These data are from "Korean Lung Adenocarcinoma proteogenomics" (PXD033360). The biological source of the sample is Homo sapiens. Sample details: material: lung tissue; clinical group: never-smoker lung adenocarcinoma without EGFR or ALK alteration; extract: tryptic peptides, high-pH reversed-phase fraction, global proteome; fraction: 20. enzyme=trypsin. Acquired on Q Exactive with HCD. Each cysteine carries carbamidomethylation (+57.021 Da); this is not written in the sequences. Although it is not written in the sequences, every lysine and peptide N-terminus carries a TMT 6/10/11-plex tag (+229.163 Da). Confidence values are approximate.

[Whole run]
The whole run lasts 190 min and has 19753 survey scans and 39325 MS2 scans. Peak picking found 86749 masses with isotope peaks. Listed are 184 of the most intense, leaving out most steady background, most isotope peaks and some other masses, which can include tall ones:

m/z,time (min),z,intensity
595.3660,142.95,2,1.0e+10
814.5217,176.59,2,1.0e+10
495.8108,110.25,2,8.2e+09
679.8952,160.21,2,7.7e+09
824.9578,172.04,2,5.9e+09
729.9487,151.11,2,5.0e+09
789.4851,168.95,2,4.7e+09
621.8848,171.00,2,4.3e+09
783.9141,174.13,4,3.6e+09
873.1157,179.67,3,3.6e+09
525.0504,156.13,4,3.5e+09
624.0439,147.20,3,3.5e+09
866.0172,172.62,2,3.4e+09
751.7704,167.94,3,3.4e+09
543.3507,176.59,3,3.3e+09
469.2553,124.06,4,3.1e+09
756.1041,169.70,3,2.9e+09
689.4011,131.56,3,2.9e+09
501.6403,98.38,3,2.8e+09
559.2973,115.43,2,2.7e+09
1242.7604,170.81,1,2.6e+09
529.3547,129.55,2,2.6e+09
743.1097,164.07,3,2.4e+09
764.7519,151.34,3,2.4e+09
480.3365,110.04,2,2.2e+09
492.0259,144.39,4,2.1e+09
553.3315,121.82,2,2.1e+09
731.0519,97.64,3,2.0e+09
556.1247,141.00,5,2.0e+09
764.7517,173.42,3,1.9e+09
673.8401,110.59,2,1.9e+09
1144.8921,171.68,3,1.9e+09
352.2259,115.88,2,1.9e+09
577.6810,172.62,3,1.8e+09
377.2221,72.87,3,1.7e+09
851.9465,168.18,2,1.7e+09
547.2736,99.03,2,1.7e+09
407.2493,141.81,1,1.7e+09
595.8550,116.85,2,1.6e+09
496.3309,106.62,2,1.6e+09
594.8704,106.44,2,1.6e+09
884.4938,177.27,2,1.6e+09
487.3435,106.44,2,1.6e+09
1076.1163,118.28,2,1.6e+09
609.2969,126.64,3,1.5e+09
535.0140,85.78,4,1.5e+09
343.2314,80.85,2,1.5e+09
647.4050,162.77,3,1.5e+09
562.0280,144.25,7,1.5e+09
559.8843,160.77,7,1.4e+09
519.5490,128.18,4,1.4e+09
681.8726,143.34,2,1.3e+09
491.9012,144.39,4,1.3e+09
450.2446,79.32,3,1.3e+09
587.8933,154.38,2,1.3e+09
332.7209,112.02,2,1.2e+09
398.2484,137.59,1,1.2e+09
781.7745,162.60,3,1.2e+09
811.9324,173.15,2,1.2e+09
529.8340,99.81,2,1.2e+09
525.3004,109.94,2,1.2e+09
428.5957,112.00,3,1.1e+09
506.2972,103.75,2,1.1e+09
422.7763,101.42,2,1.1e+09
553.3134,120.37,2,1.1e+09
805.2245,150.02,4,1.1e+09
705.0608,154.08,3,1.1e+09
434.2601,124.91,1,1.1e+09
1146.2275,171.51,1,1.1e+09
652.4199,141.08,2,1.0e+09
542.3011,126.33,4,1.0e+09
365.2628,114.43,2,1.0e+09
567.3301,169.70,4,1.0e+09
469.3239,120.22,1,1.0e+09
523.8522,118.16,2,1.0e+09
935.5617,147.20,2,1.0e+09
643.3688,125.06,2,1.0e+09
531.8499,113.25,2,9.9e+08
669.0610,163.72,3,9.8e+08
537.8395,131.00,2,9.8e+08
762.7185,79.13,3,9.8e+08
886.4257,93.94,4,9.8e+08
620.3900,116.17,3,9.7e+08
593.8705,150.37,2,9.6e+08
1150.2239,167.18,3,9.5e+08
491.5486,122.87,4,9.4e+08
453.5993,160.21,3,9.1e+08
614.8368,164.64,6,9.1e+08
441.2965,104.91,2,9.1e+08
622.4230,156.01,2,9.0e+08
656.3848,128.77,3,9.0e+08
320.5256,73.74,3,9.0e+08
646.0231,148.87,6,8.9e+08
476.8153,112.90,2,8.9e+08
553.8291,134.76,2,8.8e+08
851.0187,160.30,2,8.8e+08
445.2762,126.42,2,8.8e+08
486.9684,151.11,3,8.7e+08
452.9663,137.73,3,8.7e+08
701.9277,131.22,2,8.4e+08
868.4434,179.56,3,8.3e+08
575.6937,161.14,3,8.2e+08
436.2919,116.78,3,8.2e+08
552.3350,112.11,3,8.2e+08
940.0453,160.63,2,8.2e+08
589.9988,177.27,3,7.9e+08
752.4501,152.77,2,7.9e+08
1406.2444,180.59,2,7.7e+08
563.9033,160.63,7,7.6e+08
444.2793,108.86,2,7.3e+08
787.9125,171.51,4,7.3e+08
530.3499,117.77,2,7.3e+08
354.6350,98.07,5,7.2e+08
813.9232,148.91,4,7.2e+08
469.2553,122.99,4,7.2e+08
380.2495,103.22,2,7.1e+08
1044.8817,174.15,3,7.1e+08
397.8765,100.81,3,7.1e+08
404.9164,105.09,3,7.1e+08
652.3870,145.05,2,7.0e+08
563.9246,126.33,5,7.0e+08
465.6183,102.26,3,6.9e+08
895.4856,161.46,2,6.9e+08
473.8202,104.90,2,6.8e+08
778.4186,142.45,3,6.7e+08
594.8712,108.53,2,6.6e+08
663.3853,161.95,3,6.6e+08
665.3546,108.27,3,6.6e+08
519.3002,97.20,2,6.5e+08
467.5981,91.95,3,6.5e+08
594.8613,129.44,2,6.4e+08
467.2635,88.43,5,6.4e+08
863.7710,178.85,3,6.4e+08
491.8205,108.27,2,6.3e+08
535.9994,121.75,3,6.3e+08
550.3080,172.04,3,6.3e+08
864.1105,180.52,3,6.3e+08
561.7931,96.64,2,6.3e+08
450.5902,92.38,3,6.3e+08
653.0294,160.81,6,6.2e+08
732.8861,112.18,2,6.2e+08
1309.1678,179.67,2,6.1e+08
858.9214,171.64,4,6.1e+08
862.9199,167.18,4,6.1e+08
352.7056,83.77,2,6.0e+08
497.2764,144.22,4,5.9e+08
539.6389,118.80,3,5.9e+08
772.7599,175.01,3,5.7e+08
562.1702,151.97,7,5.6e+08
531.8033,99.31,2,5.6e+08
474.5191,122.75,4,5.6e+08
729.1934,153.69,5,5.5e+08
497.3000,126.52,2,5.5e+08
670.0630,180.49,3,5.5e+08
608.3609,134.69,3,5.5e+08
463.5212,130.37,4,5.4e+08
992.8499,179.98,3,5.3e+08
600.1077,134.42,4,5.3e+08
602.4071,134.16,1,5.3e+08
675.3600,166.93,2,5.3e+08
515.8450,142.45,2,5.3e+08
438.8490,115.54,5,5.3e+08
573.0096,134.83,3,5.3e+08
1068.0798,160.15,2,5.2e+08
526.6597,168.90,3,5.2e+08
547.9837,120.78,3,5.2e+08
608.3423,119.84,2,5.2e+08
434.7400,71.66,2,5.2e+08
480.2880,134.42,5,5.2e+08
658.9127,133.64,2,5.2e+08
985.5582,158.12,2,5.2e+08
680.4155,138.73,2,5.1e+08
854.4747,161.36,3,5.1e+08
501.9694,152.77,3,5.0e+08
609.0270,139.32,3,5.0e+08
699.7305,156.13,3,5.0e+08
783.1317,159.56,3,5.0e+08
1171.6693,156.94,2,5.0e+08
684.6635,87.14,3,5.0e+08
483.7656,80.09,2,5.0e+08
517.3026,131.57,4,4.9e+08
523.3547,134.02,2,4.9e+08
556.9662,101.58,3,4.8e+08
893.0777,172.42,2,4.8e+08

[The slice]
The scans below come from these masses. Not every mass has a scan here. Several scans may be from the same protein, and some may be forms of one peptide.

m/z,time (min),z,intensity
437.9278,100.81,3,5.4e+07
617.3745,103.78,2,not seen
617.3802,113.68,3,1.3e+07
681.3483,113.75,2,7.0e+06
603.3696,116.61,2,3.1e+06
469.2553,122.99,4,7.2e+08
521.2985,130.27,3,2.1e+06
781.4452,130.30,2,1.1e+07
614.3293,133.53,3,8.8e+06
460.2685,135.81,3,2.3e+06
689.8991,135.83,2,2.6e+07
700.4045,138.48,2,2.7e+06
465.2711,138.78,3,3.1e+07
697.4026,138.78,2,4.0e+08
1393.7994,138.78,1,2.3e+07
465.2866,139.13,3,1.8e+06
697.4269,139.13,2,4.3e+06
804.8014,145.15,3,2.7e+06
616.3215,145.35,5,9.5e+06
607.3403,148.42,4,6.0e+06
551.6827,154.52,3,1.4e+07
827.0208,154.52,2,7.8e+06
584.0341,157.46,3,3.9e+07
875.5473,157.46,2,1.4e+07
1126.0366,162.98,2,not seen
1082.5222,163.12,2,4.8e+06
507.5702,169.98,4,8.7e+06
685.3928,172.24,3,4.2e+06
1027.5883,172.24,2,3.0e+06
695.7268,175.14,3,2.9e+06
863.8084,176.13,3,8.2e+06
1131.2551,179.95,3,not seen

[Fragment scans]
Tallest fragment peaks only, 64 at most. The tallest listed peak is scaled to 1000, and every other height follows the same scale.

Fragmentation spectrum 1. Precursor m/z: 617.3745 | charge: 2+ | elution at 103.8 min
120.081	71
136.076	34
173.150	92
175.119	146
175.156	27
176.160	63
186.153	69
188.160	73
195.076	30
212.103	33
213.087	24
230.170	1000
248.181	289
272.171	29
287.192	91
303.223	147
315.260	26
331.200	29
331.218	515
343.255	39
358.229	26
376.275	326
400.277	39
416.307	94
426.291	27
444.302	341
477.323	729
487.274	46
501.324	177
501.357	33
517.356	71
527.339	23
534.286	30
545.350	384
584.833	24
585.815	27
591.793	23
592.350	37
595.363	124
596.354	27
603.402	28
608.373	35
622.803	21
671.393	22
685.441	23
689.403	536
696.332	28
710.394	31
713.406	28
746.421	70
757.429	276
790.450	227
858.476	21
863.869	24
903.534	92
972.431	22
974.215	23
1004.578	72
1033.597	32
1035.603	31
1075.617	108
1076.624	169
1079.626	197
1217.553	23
Candidates, best first:
#1 TITPDTK, probability 0.99
From: Msx2-interacting protein (SPEN, Q96T58)
Fragment assignments:
mz,ion
213.087,internal PD
230.170,tag ion
303.223,a1
331.218,b1
376.275,y1
416.307,a2
426.291,b2-H2O
444.302,b2
477.323,y2
517.356,a3
527.339,b3-H2O
545.350,b3
592.350,y3
608.373,precursor-H2O++
671.393,y4-H2O
689.403,y4
757.429,b5
790.450,y5
858.476,b6
903.534,y6

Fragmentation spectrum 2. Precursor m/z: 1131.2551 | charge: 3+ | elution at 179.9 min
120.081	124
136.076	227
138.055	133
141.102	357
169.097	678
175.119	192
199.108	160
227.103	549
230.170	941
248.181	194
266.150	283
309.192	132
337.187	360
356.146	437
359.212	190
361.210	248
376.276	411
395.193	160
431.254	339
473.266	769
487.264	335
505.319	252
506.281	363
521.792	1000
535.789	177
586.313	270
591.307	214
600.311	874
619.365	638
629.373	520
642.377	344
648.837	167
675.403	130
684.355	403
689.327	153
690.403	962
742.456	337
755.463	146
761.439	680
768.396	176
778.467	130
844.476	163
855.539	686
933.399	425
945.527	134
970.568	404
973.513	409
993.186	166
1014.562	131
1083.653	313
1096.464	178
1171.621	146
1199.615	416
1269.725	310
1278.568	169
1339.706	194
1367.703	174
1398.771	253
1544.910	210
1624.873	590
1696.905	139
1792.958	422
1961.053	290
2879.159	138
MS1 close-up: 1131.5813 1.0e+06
Candidates, best first:
#1 EFLAAM(ox)EPEPAPAPAPEEWLDILGNGLLR, probability 0.99
From: Peptidyl-prolyl cis-trans isomerase FKBP8 (FKBP8, Q14318)
Fragment assignments:
mz,ion
120.081,imm(F)
175.119,y1
230.170,tag ion
266.150,internal PAP
337.187,internal PAPA
356.146,internal EPE
359.212,b1
395.193,internal PEPA
506.281,b2
619.365,b3
629.373,y6
690.403,b4
742.456,y7
761.439,b5
844.476,b6-CH4SO
855.539,y8
970.568,y9
973.513,b7-CH4SO
1083.653,y10
1199.615,b9-CH4SO
1269.725,y11
1367.703,b11-CH4SO
1398.771,y12
1624.873,y14
1792.958,y16
1961.053,y18

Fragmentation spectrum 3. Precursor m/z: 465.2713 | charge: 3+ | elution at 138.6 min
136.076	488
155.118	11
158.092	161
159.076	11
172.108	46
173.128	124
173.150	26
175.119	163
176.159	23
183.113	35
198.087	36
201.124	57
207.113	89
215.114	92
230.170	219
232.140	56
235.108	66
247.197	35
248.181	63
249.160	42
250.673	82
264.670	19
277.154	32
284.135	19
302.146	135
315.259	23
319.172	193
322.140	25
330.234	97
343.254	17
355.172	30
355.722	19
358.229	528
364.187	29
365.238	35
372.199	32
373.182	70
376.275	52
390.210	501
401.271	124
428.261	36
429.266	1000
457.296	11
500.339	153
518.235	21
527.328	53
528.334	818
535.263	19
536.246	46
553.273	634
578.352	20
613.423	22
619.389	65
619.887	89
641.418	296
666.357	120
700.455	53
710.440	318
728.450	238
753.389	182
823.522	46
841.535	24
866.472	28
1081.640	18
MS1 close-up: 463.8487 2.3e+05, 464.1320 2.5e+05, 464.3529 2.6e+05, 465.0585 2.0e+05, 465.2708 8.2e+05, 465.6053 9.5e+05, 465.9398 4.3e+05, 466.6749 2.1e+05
Candidates, best first:
#1 QAVLSLYASGR, probability 0.99
From: Actin, cytoplasmic 2 (ACTG1, P63261) (or a close relative)
Fragment assignments:
mz,ion
136.076,imm(Y)
158.092,y1-NH3
159.076,internal AS
173.128,internal LS-CO
175.119,y1
183.113,internal LS-H2O
201.124,internal LS
207.113,internal YA-CO
215.114,y2-NH3
230.170,tag ion
232.140,y2
235.108,internal YA
249.160,internal LY-CO
277.154,internal LY
302.146,y3-NH3
319.172,y3
322.140,internal YAS
330.234,a1
358.229,b1
364.187,internal SLY
372.199,y4-H2O
373.182,y4-NH3
390.210,y4
401.271,a2
429.266,b2
500.339,a3
528.334,b3
535.263,y5-H2O
536.246,y5-NH3
553.273,y5
613.423,a4
641.418,b4
666.357,y6
700.455,a5
710.440,b5-H2O
728.450,b5
753.389,y7
823.522,b6-H2O
841.535,b6
866.472,y8

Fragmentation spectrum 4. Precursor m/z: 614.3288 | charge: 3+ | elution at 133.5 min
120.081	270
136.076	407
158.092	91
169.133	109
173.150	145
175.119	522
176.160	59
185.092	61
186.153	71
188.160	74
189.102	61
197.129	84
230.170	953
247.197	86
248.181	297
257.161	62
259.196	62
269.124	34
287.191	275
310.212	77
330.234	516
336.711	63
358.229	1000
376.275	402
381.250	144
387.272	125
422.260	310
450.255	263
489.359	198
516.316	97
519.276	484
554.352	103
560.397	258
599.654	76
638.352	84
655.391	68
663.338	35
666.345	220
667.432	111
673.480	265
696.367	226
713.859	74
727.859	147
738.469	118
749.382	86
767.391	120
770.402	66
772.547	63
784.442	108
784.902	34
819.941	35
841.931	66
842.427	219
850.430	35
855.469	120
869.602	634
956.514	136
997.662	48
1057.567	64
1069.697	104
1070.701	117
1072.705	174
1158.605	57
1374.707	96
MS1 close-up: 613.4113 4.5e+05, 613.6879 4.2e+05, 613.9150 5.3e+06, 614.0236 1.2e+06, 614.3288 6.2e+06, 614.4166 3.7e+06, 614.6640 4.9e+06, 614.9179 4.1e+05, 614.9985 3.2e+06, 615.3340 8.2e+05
Candidates, best first:
#1 GYS(-h2o)FTTTAEREIVR, probability 0.90
From: Actin, cytoplasmic 2 (ACTG1, P63261) (or a close relative)
Fragment assignments:
mz,ion
120.081,imm(F)
136.076,imm(Y)
158.092,y1-NH3
175.119,y1
230.170,tag ion
257.161,y2-NH3
259.196,a1
287.191,b1
336.711,y5++
387.272,y3
422.260,a2
450.255,b2
516.316,y4
519.276,b3
638.352,a4
655.391,y5-NH3
663.338,b10++
666.345,b4
696.367,y12++
727.859,b11++
749.382,b5-H2O
767.391,b5
850.430,b6-H2O
855.469,y7-NH3
956.514,y8-NH3
1057.567,y9-NH3
1158.605,y10-NH3
1374.707,y12-NH3

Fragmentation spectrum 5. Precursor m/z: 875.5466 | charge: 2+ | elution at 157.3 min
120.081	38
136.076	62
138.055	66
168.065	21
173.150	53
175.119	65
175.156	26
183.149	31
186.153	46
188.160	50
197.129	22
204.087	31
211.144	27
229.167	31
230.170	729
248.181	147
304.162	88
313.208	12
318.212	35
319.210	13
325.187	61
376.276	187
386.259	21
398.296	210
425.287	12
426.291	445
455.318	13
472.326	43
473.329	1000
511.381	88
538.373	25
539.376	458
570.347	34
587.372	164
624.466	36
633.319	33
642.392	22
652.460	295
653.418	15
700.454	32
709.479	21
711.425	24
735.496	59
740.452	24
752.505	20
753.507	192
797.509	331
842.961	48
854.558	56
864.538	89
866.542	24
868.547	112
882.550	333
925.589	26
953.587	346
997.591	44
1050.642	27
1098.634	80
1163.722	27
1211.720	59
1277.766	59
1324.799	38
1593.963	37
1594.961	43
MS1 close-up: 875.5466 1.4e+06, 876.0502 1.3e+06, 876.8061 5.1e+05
Candidates, best first:
#1 PVLLTEAPLNPK, probability 0.99
From: Actin, cytoplasmic 2 (ACTG1, P63261) (or a close relative)
Fragment assignments:
mz,ion
183.149,internal PL-CO
211.144,internal PL
230.170,tag ion
325.187,internal PLN
376.276,y1
398.296,a2
426.291,b2
455.318,y2-H2O
473.329,y2
511.381,a3
539.376,b3
570.347,y3-NH3
587.372,y3
624.466,a4
652.460,b4
700.454,y4
735.496,b5-H2O
753.507,b5
797.509,y5
854.558,a6
864.538,b6-H2O
866.542,precursor-H2O++
868.547,y6
882.550,b6
925.589,a7
953.587,b7
997.591,y7
1050.642,b8
1098.634,y8
1163.722,b9
1211.720,y9
1277.766,b10
1324.799,y10

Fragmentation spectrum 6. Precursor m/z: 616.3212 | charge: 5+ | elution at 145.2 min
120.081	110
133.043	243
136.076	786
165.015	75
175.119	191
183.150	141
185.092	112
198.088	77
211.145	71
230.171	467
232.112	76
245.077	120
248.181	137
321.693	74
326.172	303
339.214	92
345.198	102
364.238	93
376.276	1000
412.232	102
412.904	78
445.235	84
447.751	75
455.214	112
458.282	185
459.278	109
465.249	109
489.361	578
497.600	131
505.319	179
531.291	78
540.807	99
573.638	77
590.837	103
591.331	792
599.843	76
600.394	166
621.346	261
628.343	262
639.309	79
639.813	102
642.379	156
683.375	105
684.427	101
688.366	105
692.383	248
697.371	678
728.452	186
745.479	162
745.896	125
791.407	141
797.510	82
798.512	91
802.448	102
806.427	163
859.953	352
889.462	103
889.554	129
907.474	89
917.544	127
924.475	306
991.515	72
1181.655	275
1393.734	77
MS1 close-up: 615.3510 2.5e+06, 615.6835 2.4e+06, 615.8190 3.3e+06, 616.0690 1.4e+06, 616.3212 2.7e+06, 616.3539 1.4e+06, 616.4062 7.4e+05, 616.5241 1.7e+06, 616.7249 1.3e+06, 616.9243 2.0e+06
Candidates, best first:
#1 DLYANTVLSGGTTMYPGIADRM(ox)Q(deam)K, probability 0.30
#2 DLYANTVLSGGTTMYP(ox)GIADRMQK via the M+1 peak, probability 0.25
#3 DLYANTVLSGGTTMYPGIADRM(ox)QK via the M+1 peak, probability 0.20
#4 DLYANTVLSGGTTM(ox)YPGIADRMQK via the M+1 peak, probability 0.10
From: Actin, cytoplasmic 2 (ACTG1, P63261) (or a close relative)
Fragment assignments (best match):
mz,ion
136.076,imm(Y)
230.171,tag ion
345.198,b1
376.276,y1
458.282,b2
505.319,y2
621.346,b3
692.383,b4
806.427,b5
889.462,b6-H2O
907.474,b6

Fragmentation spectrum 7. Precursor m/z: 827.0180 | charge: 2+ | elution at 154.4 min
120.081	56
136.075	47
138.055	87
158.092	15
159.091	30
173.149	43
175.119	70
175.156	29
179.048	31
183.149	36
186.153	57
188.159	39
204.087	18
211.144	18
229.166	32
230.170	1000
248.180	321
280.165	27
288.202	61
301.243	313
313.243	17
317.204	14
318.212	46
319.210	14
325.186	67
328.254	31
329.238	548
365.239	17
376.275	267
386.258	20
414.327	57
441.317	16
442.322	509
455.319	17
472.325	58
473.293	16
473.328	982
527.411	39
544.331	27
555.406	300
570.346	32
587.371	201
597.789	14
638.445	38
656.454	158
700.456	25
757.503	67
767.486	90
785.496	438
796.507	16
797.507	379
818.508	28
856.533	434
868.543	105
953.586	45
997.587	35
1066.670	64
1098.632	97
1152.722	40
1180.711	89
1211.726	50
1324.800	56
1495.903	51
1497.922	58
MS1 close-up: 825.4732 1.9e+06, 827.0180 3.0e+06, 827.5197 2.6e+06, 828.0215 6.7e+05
Against scan 5, the neutral mass is about 97.06 Da lighter. Recurring here: that scan's y3, y4, y5, y6, y7, y8, y9 and y10. Moved by the same mass: scan 5's b2 to 329.238 (b1 here), b3 to 442.322 (b2 here), b4 to 555.406 (b3 here), b5 to 656.454 (b4 here), b6 to 785.496 (b5 here).
Candidates, best first:
#1 VLLTEAPLNPK, probability 0.99
From: Actin, cytoplasmic 2 (ACTG1, P63261) (or a close relative)
Fragment assignments:
mz,ion
183.149,internal PL-CO
211.144,internal PL
230.170,tag ion
301.243,a1
325.186,internal PLN
329.238,b1
376.275,y1
414.327,a2
442.322,b2
455.319,y2-H2O
473.328,y2
527.411,a3
555.406,b3
570.346,y3-NH3
587.371,y3
638.445,b4-H2O
656.454,b4
700.456,y4
757.503,a5
767.486,b5-H2O
785.496,b5
797.507,y5
818.508,precursor-NH3++
856.533,b6
868.543,y6
953.586,b7
997.587,y7
1066.670,b8
1098.632,y8
1152.722,a9
1180.711,b9
1211.726,y9
1324.800,y10

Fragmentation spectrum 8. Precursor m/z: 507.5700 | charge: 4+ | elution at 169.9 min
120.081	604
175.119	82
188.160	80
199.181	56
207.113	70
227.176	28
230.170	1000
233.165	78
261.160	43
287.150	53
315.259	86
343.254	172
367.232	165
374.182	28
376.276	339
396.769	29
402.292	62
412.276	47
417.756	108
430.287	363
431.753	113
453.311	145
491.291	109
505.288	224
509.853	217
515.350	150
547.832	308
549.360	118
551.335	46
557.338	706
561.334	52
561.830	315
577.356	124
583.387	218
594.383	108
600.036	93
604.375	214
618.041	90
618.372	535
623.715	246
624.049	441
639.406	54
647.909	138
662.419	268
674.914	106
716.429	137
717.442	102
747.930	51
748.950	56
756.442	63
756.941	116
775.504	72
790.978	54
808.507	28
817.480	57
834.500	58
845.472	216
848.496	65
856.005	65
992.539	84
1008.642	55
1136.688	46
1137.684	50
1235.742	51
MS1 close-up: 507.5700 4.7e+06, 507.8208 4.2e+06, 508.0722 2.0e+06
Candidates, best first:
#1 LSFREFLLIFRK, probability 0.99
From: EF-hand domain-containing protein D2 (EFHD2, Q96C19)
Fragment assignments:
mz,ion
120.081,imm(F)
199.181,internal LL-CO
227.176,internal LL
230.170,tag ion
233.165,internal FL-CO
261.160,internal FL
315.259,a1
343.254,b1
367.232,b4++
376.276,y1
396.769,y4++
402.292,a2
412.276,b2-H2O
430.287,b2
431.753,b5++
453.311,y5++
505.288,b6++
509.853,y6++
515.350,y2-NH3
549.360,a3
551.335,b11+++
561.830,b7++
577.356,b3
583.387,y7++
618.372,b8++
647.909,y8++
662.419,y3-NH3
674.914,b9++
716.429,b4-NH3
717.442,y9-NH3++
775.504,y4-NH3
790.978,y10-NH3++
834.500,y11-NH3++
845.472,b5-NH3
992.539,b6-NH3
1235.742,b8

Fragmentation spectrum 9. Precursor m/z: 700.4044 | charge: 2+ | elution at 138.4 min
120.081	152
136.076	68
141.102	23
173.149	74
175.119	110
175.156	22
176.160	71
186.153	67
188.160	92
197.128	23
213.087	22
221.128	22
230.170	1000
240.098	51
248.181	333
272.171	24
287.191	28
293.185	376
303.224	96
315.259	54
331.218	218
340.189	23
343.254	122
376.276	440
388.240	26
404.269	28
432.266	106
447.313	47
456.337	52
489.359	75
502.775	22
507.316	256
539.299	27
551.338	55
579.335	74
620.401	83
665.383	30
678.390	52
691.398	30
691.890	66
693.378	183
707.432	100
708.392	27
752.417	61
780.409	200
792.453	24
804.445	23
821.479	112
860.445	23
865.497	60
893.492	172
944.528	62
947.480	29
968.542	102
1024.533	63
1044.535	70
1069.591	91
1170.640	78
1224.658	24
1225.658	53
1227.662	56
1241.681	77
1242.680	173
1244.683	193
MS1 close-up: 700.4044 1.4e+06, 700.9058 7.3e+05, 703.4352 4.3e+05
Candidates, best first:
#1 TTFNSIMK, probability 0.99
From: Actin, cytoplasmic 2 (ACTG1, P63261) (or a close relative)
Fragment assignments:
mz,ion
120.081,imm(F)
230.170,tag ion
303.224,a1
331.218,b1
376.276,y1
404.269,a2
432.266,b2
507.316,y2
551.338,a3
579.335,b3
620.401,y3
665.383,a4
691.398,precursor-H2O++
691.890,precursor-NH3++
693.378,b4
707.432,y4
752.417,a5
780.409,b5
804.445,y5-NH3
821.479,y5
865.497,a6
893.492,b6
968.542,y6
1024.533,b7
1069.591,y7

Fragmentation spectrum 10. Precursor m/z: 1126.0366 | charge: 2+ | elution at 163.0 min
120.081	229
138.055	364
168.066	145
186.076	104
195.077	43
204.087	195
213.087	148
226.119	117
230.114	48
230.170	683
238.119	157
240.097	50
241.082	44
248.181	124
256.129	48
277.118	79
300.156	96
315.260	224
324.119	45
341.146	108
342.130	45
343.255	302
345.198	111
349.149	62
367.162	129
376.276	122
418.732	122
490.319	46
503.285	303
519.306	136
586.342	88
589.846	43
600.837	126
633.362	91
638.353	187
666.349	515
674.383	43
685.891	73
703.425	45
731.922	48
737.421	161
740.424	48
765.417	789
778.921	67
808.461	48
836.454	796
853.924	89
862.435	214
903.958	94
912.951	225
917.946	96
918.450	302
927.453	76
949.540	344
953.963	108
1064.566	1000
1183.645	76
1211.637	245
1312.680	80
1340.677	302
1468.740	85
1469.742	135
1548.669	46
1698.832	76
Candidates, best first:
#1 LCYVALDFEQEM(ox)ATAASS, probability 0.90
From: Actin, cytoplasmic 2 (ACTG1, P63261) (or a close relative)
Fragment assignments:
mz,ion
120.081,imm(F)
230.114,internal AAS
230.170,tag ion
277.118,internal FE
300.156,internal ALD
315.260,a1
343.255,b1
503.285,b2
638.353,a3
666.349,b3
737.421,a4
765.417,b4
808.461,a5
836.454,b5
949.540,b6
1064.566,b7
1183.645,a8
1211.637,b8
1312.680,a9
1340.677,b9
1468.740,b10
1469.742,b10 isotope

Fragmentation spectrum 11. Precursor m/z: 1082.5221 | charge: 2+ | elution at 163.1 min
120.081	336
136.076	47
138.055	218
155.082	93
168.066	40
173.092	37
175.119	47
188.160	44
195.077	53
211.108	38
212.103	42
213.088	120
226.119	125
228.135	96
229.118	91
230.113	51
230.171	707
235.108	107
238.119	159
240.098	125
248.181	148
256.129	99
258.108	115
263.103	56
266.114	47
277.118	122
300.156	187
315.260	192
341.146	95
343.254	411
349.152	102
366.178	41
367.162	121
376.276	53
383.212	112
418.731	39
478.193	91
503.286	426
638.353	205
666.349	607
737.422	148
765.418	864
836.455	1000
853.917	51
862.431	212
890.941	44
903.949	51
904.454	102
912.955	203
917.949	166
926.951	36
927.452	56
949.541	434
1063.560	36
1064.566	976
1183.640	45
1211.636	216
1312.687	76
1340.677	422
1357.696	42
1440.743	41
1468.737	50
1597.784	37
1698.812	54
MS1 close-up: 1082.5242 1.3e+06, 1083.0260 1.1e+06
Relative to scan 10, the neutral mass is about 87.03 Da lighter. Shared peaks include scan 10's b3, b4, b5, b6, b7, b8, b9 and b10.
Candidates, best first:
#1 LCYVALDFEQEM(ox)ATAAS, probability 0.90
From: Actin, cytoplasmic 2 (ACTG1, P63261) (or a close relative)
Fragment assignments:
mz,ion
120.081,imm(F)
136.076,imm(Y)
155.082,internal AT-H2O
173.092,internal AT
229.118,internal LD
230.113,y3-H2O
230.171,tag ion
235.108,internal DF-CO
240.098,internal EQ-H2O
258.108,internal EQ
263.103,internal DF
277.118,internal FE
300.156,internal ALD
315.260,a1
343.254,b1
503.286,b2
638.353,a3
666.349,b3
737.422,a4
765.418,b4
836.455,b5
949.541,b6
1064.566,b7
1183.640,a8
1211.636,b8
1312.687,a9
1340.677,b9
1440.743,a10
1468.737,b10
1597.784,b11

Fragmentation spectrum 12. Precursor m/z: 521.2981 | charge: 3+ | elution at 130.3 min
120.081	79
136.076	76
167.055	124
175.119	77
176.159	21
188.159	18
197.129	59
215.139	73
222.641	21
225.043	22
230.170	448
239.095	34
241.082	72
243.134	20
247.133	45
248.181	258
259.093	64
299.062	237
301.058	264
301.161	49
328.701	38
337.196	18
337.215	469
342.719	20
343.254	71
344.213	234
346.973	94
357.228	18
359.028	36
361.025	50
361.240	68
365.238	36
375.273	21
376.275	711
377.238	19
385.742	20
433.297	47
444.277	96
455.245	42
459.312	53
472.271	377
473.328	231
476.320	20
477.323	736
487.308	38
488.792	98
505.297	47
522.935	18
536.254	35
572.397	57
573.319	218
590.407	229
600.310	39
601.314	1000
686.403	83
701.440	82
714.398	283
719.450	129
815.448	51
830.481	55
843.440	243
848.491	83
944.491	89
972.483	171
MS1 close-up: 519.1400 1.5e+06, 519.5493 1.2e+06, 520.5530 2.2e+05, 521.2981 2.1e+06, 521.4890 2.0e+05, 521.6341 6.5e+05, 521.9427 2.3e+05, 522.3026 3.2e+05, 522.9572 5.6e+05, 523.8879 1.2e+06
Candidates, best first:
#1 NQEIEELTK, probability 0.99
From: Transforming acidic coiled-coil-containing protein 1 (TACC1, O75410)
Fragment assignments:
mz,ion
197.129,internal LT-H2O
215.139,internal LT
230.170,tag ion
241.082,internal EE-H2O
243.134,internal EI
259.093,internal EE
344.213,b1
376.275,y1
444.277,a2
455.245,b2-NH3
459.312,y2-H2O
472.271,b2
477.323,y2
572.397,y3-H2O
573.319,a3
590.407,y3
601.314,b3
686.403,a4
701.440,y4-H2O
714.398,b4
719.450,y4
815.448,a5
830.481,y5-H2O
843.440,b5
848.491,y5
944.491,a6
972.483,b6

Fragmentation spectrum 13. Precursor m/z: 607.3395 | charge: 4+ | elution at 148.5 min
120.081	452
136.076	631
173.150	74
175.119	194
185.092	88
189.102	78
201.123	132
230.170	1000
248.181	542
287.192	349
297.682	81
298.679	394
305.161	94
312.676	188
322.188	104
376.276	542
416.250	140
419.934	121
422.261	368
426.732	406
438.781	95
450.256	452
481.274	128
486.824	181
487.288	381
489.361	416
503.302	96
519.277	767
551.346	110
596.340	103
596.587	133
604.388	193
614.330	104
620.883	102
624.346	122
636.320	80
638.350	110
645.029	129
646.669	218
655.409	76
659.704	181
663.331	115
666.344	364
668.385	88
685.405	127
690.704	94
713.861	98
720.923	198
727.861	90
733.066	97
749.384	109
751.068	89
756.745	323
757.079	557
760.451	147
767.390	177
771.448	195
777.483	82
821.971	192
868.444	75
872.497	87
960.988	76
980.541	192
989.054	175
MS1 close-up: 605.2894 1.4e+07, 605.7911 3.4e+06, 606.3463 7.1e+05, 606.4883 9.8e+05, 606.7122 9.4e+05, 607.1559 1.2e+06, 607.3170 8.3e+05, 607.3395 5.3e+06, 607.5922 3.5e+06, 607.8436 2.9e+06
Relative to scan 4, this peptide measures about 585.36 Da heavier. Recurring here: that scan's b1, b2, b3, b4, b5 and b11++. Shifted by that mass, divided by the ion's charge: scan 4's y12++ to 989.054 (y15++ here).
Candidates, best first:
#1 GYS(-h2o)FTTTAEREIVRDIK, probability 0.90
From: Actin, cytoplasmic 2 (ACTG1, P63261) (or a close relative)
Fragment assignments:
mz,ion
120.081,imm(F)
136.076,imm(Y)
230.170,tag ion
287.192,b1
376.276,y1
419.934,y8+++
422.261,a2
450.256,b2
486.824,y6++
489.361,y2
519.277,b3
551.346,y7++
604.388,y3
620.883,y8-NH3++
638.350,a4
646.669,b15+++
659.704,y15+++
666.344,b4
685.405,y9-NH3++
720.923,y10-NH3++
727.861,b11++
749.384,b5-H2O
767.390,b5
771.448,y11-NH3++
821.971,y12-NH3++
868.444,b6
872.497,y13-NH3++
960.988,b15-NH3++
980.541,y15-NH3++
989.054,y15++

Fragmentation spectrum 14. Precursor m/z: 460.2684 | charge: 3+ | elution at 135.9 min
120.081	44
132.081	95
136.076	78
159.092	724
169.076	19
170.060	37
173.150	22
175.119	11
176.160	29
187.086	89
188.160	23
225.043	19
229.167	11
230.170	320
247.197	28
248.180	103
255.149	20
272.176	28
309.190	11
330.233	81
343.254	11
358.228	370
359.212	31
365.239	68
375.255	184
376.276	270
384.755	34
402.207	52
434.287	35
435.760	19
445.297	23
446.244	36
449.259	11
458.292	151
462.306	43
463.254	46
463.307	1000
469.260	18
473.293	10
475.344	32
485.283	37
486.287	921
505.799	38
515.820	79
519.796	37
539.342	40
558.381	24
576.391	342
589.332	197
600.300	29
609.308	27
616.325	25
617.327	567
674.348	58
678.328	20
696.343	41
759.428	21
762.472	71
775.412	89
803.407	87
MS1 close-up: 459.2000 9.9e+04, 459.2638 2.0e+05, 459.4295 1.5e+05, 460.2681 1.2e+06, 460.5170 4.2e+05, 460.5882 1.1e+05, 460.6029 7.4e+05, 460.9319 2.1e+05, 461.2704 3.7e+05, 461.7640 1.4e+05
Candidates, best first:
#1 QQMWISK, probability 0.99
From: Actin, cytoplasmic 2 (ACTG1, P63261) (or a close relative)
Fragment assignments:
mz,ion
159.092,imm(W)
230.170,tag ion
330.233,a1
358.228,b1
376.276,y1
445.297,y2-H2O
458.292,a2
463.307,y2
469.260,b2-NH3
486.287,b2
558.381,y3-H2O
576.391,y3
589.332,a3
600.300,b3-NH3
617.327,b3
762.472,y4
775.412,a4
803.407,b4

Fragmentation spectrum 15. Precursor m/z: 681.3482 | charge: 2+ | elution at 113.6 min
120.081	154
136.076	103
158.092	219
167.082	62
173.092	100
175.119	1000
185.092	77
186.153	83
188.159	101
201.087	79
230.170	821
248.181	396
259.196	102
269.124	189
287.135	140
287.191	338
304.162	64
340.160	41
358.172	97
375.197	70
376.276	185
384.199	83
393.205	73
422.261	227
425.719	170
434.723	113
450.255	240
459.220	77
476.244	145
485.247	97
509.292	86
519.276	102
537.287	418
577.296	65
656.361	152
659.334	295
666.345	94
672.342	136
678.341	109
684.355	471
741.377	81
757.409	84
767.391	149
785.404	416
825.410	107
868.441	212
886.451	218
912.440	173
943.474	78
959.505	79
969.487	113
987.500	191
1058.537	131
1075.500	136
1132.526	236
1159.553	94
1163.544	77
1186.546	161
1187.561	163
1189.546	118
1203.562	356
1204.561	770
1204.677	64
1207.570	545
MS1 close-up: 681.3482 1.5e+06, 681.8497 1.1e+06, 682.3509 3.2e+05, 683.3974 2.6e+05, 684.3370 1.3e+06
Relative to scan 4, this peptide measures about 479.28 Da lighter. Shared peaks include scan 4's b1, b2 and y1.
Candidates, best first:
#1 GYSFTTTAER, probability 0.99
From: Actin, cytoplasmic 2 (ACTG1, P63261) (or a close relative)
Fragment assignments:
mz,ion
120.081,imm(F)
136.076,imm(Y)
158.092,y1-NH3
173.092,internal TA
175.119,y1
201.087,internal AE
230.170,tag ion
259.196,a1
287.135,y2-NH3
287.191,b1
304.162,y2
358.172,y3-NH3
375.197,y3
422.261,a2
450.255,b2
459.220,y4-NH3
476.244,y4
509.292,a3
519.276,b3-H2O
537.287,b3
577.296,y5
656.361,a4
666.345,b4-H2O
672.342,precursor-H2O++
678.341,y6
684.355,b4
757.409,a5
767.391,b5-H2O
785.404,b5
825.410,y7
868.441,b6-H2O
886.451,b6
912.440,y8
959.505,a7
969.487,b7-H2O
987.500,b7
1058.537,b8
1075.500,y9

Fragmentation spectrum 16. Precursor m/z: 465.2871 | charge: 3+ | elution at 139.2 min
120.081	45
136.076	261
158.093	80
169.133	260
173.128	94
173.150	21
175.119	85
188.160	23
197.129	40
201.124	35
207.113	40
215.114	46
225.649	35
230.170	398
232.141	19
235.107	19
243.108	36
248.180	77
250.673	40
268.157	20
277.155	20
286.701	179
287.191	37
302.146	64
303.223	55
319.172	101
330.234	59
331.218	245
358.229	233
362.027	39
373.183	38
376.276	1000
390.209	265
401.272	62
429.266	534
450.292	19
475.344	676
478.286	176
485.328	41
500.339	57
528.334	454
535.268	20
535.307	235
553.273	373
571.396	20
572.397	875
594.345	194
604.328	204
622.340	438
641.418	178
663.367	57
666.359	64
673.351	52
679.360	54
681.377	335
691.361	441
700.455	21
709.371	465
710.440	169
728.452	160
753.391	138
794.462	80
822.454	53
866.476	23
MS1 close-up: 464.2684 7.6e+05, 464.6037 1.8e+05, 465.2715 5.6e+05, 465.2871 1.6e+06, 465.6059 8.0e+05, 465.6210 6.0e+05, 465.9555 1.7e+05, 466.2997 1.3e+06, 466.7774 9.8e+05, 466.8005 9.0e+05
Candidates, best first:
#1 TFGSSLPVK, probability 0.99
From: Nuclear pore complex protein Nup133 (NUP133, Q8WUM0)
Fragment assignments:
mz,ion
120.081,imm(F)
169.133,internal PV-CO
173.128,internal SL-CO
197.129,internal PV
201.124,internal SL
230.170,tag ion
286.701,y3++
303.223,a1
331.218,b1
376.276,y1
450.292,a2
475.344,y2
478.286,b2
535.307,b3
572.397,y3
594.345,a4
604.328,b4-H2O
622.340,b4
681.377,a5
691.361,b5-H2O
709.371,b5
794.462,a6
822.454,b6

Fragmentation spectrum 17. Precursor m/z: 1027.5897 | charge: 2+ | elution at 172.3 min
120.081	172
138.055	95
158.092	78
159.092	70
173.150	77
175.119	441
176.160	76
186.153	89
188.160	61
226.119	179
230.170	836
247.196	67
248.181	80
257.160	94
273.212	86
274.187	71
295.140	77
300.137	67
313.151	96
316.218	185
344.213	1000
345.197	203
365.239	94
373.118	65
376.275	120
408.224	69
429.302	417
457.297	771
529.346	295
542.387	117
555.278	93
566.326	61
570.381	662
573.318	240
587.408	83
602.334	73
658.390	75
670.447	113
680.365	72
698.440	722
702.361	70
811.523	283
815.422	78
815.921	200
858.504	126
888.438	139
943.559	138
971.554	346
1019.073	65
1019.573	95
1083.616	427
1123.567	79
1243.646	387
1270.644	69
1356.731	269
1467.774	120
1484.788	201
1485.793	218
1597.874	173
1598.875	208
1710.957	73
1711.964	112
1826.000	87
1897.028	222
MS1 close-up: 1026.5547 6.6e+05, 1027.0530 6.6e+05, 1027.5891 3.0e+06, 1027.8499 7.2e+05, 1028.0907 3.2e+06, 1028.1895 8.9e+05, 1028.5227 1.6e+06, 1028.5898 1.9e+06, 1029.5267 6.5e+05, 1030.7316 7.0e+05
Candidates, best first:
#1 NLLQLCPQSLEALAVR, probability 0.99
From: Connector enhancer of kinase suppressor of ras 1 (CNKSR1, Q969H4)
Fragment assignments:
mz,ion
158.092,y1-NH3
175.119,y1
226.119,internal PQ
230.170,tag ion
257.160,y2-NH3
274.187,y2
295.140,internal PQS-H2O
313.151,internal PQS
316.218,a1
344.213,b1
429.302,a2
457.297,b2
529.346,y5
542.387,a3
555.278,internal PQSLE
570.381,b3
658.390,y6
670.447,a4
698.440,b4
811.523,b5
858.504,y8
943.559,a6
971.554,b6
1019.073,precursor-NH3++
1019.573,precursor-NH3++ isotope
1083.616,y10
1243.646,y11
1356.731,y12
1467.774,y13-NH3
1484.788,y13
1485.793,y13 isotope
1597.874,y14
1598.875,y14 isotope
1710.957,y15
1711.964,y15 isotope

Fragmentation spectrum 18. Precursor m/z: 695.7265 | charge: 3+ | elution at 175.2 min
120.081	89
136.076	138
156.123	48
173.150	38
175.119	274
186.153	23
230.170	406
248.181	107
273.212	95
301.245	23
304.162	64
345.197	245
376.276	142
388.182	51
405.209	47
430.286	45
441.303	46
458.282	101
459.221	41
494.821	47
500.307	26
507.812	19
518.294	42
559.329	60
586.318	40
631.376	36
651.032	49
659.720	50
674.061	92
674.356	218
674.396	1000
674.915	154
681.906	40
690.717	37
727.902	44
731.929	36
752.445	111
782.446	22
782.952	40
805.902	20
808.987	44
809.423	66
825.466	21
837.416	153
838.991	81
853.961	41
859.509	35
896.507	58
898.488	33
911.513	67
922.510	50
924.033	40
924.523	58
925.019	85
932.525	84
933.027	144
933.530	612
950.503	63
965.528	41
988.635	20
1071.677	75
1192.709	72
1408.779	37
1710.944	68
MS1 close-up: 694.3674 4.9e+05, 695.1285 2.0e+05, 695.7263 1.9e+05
Candidates, best first:
#1 DLTDYLM(ox)KILTER, probability 0.99
From: Actin, cytoplasmic 2 (ACTG1, P63261) (or a close relative)
Fragment assignments:
mz,ion
136.076,imm(Y)
175.119,y1
230.170,tag ion
304.162,y2
345.197,b1
388.182,y3-NH3
405.209,y3
430.286,a2
458.282,b2
494.821,y6++
518.294,y4
559.329,b3
631.376,y5
674.356,b4
674.396,precursor-CH4SO+++
727.902,b8++
809.423,a5
837.416,b5
922.510,a6
950.503,b6
988.635,y6
1071.677,y7-CH4SO

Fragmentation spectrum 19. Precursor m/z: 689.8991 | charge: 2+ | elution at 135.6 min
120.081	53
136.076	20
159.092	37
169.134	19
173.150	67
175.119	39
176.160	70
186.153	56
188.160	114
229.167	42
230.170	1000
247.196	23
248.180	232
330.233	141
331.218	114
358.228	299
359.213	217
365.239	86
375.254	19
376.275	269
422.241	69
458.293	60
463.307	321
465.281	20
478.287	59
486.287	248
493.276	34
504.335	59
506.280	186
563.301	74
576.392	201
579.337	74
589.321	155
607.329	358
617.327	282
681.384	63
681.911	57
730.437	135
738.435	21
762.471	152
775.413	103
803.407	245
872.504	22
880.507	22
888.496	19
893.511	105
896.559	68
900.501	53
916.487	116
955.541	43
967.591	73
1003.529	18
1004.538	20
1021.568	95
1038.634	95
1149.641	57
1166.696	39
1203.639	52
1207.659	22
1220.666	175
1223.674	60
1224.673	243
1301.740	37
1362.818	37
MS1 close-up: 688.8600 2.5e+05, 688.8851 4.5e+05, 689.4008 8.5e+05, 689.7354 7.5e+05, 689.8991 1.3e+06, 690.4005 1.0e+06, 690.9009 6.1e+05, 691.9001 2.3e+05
Same neutral mass as scan 14, at another charge and at about the same time. Shared peaks include that scan's b1, b2, b3, b4, y1, y2, y3 and y4.
Candidates, best first:
#1 QQMWISK, probability 0.99
From: Actin, cytoplasmic 2 (ACTG1, P63261) (or a close relative)
Fragment assignments:
mz,ion
159.092,imm(W)
230.170,tag ion
330.233,a1
358.228,b1
376.275,y1
458.293,a2
463.307,y2
486.287,b2
576.392,y3
617.327,b3
681.384,precursor-NH3++
762.471,y4
775.413,a4
803.407,b4
888.496,a5
893.511,y5
916.487,b5
1003.529,b6
1004.538,y6-NH3
1021.568,y6

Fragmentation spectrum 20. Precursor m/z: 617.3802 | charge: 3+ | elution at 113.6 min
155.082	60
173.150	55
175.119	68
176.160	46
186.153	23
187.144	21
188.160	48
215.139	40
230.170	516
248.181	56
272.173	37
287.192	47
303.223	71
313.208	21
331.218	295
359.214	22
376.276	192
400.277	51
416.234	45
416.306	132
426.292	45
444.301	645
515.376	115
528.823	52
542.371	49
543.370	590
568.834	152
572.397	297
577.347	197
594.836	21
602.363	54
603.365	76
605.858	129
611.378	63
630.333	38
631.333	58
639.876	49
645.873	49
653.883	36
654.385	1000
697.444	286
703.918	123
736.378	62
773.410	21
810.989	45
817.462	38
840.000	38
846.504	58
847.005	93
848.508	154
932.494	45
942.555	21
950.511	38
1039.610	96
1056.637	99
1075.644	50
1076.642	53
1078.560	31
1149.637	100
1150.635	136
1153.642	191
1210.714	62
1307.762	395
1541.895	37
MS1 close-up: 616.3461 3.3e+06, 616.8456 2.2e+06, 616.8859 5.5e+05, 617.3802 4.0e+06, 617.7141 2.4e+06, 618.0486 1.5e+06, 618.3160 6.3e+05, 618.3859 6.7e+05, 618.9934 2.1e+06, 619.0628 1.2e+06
Candidates, best first:
#1 TLVPGPPGSSRPVK, probability 0.99
From: Peptidyl-prolyl cis-trans isomerase FKBP8 (FKBP8, Q14318)
Fragment assignments:
mz,ion
155.082,internal PG
230.170,tag ion
303.223,a1
331.218,b1
376.276,y1
416.306,a2
426.292,b2-H2O
444.301,b2
515.376,a3
528.823,y8++
543.370,b3
568.834,y9-NH3++
572.397,y3
577.347,y9++
605.858,y10++
611.378,precursor-H2O+++
639.876,b11++
645.873,y11-NH3++
654.385,y11++
697.444,b5
703.918,y12++
942.555,y7-NH3
1039.610,y8-NH3
1056.637,y8
1210.714,y10
1307.762,y11

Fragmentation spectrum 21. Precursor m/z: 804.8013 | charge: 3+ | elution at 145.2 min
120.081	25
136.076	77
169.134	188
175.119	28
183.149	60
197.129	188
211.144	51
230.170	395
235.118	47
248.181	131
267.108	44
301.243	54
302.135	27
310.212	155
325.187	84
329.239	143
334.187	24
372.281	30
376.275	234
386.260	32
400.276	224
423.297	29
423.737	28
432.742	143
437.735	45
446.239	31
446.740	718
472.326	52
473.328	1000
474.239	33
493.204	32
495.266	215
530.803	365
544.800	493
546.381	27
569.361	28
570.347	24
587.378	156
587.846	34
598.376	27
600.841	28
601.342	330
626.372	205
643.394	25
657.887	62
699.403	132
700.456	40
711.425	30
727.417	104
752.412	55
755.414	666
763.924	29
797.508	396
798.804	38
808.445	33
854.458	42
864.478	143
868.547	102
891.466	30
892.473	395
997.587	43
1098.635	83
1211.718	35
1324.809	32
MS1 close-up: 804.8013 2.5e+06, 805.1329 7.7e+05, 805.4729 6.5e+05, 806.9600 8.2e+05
Relative to scan 5, this peptide measures about 662.30 Da heavier. The peaks in common include scan 5's y2, y4, y5, y6, y7, y8, y9 and y10.
Candidates, best first:
#1 VAPEEHPVLLTEAPLNPK, probability 0.99
From: Actin, cytoplasmic 2 (ACTG1, P63261) (or a close relative)
Fragment assignments:
mz,ion
169.134,internal PV-CO
183.149,internal PL-CO
197.129,internal PV
211.144,internal PL
230.170,tag ion
235.118,internal HP
267.108,internal EH
301.243,a1
302.135,internal TEA
310.212,internal PVL
325.187,internal PLN
329.239,b1
334.187,internal HPV
372.281,a2
376.275,y1
400.276,b2
423.297,internal PVLL
437.735,b6-H2O++
446.740,b6++
473.328,y2
493.204,internal PEEH
495.266,b7++
544.800,b8++
569.361,y3-H2O
570.347,y3-NH3
598.376,a4
601.342,b9++
626.372,b4
657.887,b10++
699.403,b11-H2O++
700.456,y4
727.417,a5
755.414,b5
763.924,b12-H2O++
797.508,y5
798.804,precursor-H2O+++
808.445,b13++
864.478,a6
868.547,y6
892.473,b6
997.587,y7
1098.635,y8
1211.718,y9
1324.809,y10

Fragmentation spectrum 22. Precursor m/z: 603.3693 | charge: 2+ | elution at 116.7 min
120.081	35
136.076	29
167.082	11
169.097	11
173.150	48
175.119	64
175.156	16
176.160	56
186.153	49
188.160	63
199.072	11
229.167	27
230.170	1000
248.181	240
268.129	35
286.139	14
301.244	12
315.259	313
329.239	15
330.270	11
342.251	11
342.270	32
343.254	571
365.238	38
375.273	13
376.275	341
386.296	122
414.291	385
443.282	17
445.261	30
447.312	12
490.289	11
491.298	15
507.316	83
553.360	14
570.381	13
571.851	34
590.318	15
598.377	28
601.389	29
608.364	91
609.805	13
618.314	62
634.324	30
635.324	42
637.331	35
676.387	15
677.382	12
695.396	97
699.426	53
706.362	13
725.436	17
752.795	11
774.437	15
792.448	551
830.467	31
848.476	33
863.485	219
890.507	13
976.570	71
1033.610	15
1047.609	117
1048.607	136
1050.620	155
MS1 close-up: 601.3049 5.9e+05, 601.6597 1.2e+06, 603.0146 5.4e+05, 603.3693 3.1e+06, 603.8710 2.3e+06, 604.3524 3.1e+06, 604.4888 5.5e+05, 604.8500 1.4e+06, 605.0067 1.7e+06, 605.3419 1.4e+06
Candidates, best first:
#1 LAPSTMK, probability 0.99
From: Actin, cytoplasmic 2 (ACTG1, P63261) (or a close relative)
Fragment assignments:
mz,ion
169.097,internal AP
230.170,tag ion
268.129,internal PST-H2O
286.139,internal PST
315.259,a1
343.254,b1
376.275,y1
386.296,a2
414.291,b2
490.289,y2-NH3
507.316,y2
570.381,a4
598.377,b4
608.364,y3
677.382,y4-H2O
695.396,y4
699.426,b5
774.437,y5-H2O
792.448,y5
830.467,b6
863.485,y6

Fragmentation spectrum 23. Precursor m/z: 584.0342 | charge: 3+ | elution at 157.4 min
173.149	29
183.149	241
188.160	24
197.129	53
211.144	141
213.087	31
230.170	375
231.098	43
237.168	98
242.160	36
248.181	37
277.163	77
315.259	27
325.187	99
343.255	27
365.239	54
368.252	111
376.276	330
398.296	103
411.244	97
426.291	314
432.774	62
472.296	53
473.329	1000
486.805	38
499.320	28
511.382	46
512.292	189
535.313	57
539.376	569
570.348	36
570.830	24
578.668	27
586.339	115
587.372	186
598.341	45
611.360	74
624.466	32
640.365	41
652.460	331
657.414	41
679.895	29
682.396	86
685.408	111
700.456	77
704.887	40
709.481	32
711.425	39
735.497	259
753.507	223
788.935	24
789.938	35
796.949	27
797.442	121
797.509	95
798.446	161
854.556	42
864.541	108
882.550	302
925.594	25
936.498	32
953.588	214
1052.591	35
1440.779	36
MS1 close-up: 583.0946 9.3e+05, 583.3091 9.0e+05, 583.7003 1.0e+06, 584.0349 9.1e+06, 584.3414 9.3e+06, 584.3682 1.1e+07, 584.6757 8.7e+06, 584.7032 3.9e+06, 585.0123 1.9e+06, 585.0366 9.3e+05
The same neutral mass as scan 5, in a different charge state and at about the same time. Recurring here: that scan's b5, b6, b7, y1, y2, y3, y4 and y5.
Candidates, best first:
#1 PVLLTEAPLNPK, probability 0.99
From: Actin, cytoplasmic 2 (ACTG1, P63261) (or a close relative)
Fragment assignments:
mz,ion
183.149,internal PL-CO
211.144,internal PL
213.087,internal TE-H2O
230.170,tag ion
231.098,internal TE
237.168,y2++
325.187,internal PLN
376.276,y1
398.296,a2
426.291,b2
473.329,y2
511.382,a3
539.376,b3
570.348,y3-NH3
587.372,y3
624.466,a4
652.460,b4
700.456,y4
735.497,b5-H2O
753.507,b5
797.509,y5
854.556,a6
864.541,b6-H2O
882.550,b6
925.594,a7
953.588,b7

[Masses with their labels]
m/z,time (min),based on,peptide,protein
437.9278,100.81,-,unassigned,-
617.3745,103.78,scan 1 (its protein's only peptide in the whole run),TITPDTK,SPEN (rests on one peptide)
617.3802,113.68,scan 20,TLVPGPPGSSRPVK,FKBP8
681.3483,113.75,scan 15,GYSFTTTAER,ACTG1 (or a close relative)
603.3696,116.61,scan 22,LAPSTMK,ACTG1 (or a close relative)
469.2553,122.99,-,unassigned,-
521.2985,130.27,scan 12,NQEIEELTK,TACC1
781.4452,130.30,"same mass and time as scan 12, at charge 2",NQEIEELTK,TACC1
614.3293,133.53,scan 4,GYS(-h2o)FTTTAEREIVR,ACTG1 (or a close relative)
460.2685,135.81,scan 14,QQMWISK,ACTG1 (or a close relative)
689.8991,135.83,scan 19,QQMWISK,ACTG1 (or a close relative)
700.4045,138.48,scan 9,TTFNSIMK,ACTG1 (or a close relative)
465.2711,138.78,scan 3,QAVLSLYASGR,ACTG1 (or a close relative)
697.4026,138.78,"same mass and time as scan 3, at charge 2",QAVLSLYASGR,ACTG1 (or a close relative)
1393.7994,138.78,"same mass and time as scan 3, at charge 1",QAVLSLYASGR,ACTG1 (or a close relative)
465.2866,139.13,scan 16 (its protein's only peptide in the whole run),TFGSSLPVK,NUP133 (rests on one peptide)
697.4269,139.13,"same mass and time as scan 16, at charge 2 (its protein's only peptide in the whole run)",TFGSSLPVK,NUP133 (rests on one peptide)
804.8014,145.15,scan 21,VAPEEHPVLLTEAPLNPK,ACTG1 (or a close relative)
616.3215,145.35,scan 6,DLYANTVLSGGTTMYPGIADRM(ox)Q(deam)K (modification uncertain),ACTG1 (or a close relative)
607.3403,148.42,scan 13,GYS(-h2o)FTTTAEREIVRDIK,ACTG1 (or a close relative)
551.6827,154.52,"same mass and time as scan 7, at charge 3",VLLTEAPLNPK,ACTG1 (or a close relative)
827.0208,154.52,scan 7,VLLTEAPLNPK,ACTG1 (or a close relative)
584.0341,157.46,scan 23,PVLLTEAPLNPK,ACTG1 (or a close relative)
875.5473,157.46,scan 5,PVLLTEAPLNPK,ACTG1 (or a close relative)
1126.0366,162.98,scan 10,LCYVALDFEQEM(ox)ATAASS,ACTG1 (or a close relative)
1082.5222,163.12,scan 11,LCYVALDFEQEM(ox)ATAAS,ACTG1 (or a close relative)
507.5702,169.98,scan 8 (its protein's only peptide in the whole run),LSFREFLLIFRK,EFHD2 (rests on one peptide)
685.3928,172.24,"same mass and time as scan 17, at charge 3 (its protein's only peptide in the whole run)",NLLQLCPQSLEALAVR,CNKSR1 (rests on one peptide)
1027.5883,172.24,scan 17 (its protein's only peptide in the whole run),NLLQLCPQSLEALAVR,CNKSR1 (rests on one peptide)
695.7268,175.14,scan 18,DLTDYLM(ox)KILTER,ACTG1 (or a close relative)
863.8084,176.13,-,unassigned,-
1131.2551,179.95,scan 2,EFLAAM(ox)EPEPAPAPAPEEWLDILGNGLLR,FKBP8

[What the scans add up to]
- Scans 2 and 20: 2 peptides of Peptidyl-prolyl cis-trans isomerase FKBP8 (FKBP8, Q14318). These scans cover residues 75-103 and 106-119 of its 412 residues.
- Scans 3, 4, 5, 6, 7, 9, 10, 11, 13, 14, 15, 18, 19, 21, 22 and 23: 14 peptides of Actin, cytoplasmic 2 (ACTG1, P63261). These scans cover residues 96-113, 137-147, 184-213, 216-233, 277-284, 292-315, 320-326 and 353-359 of its 375 residues. Each could also come from a close relative.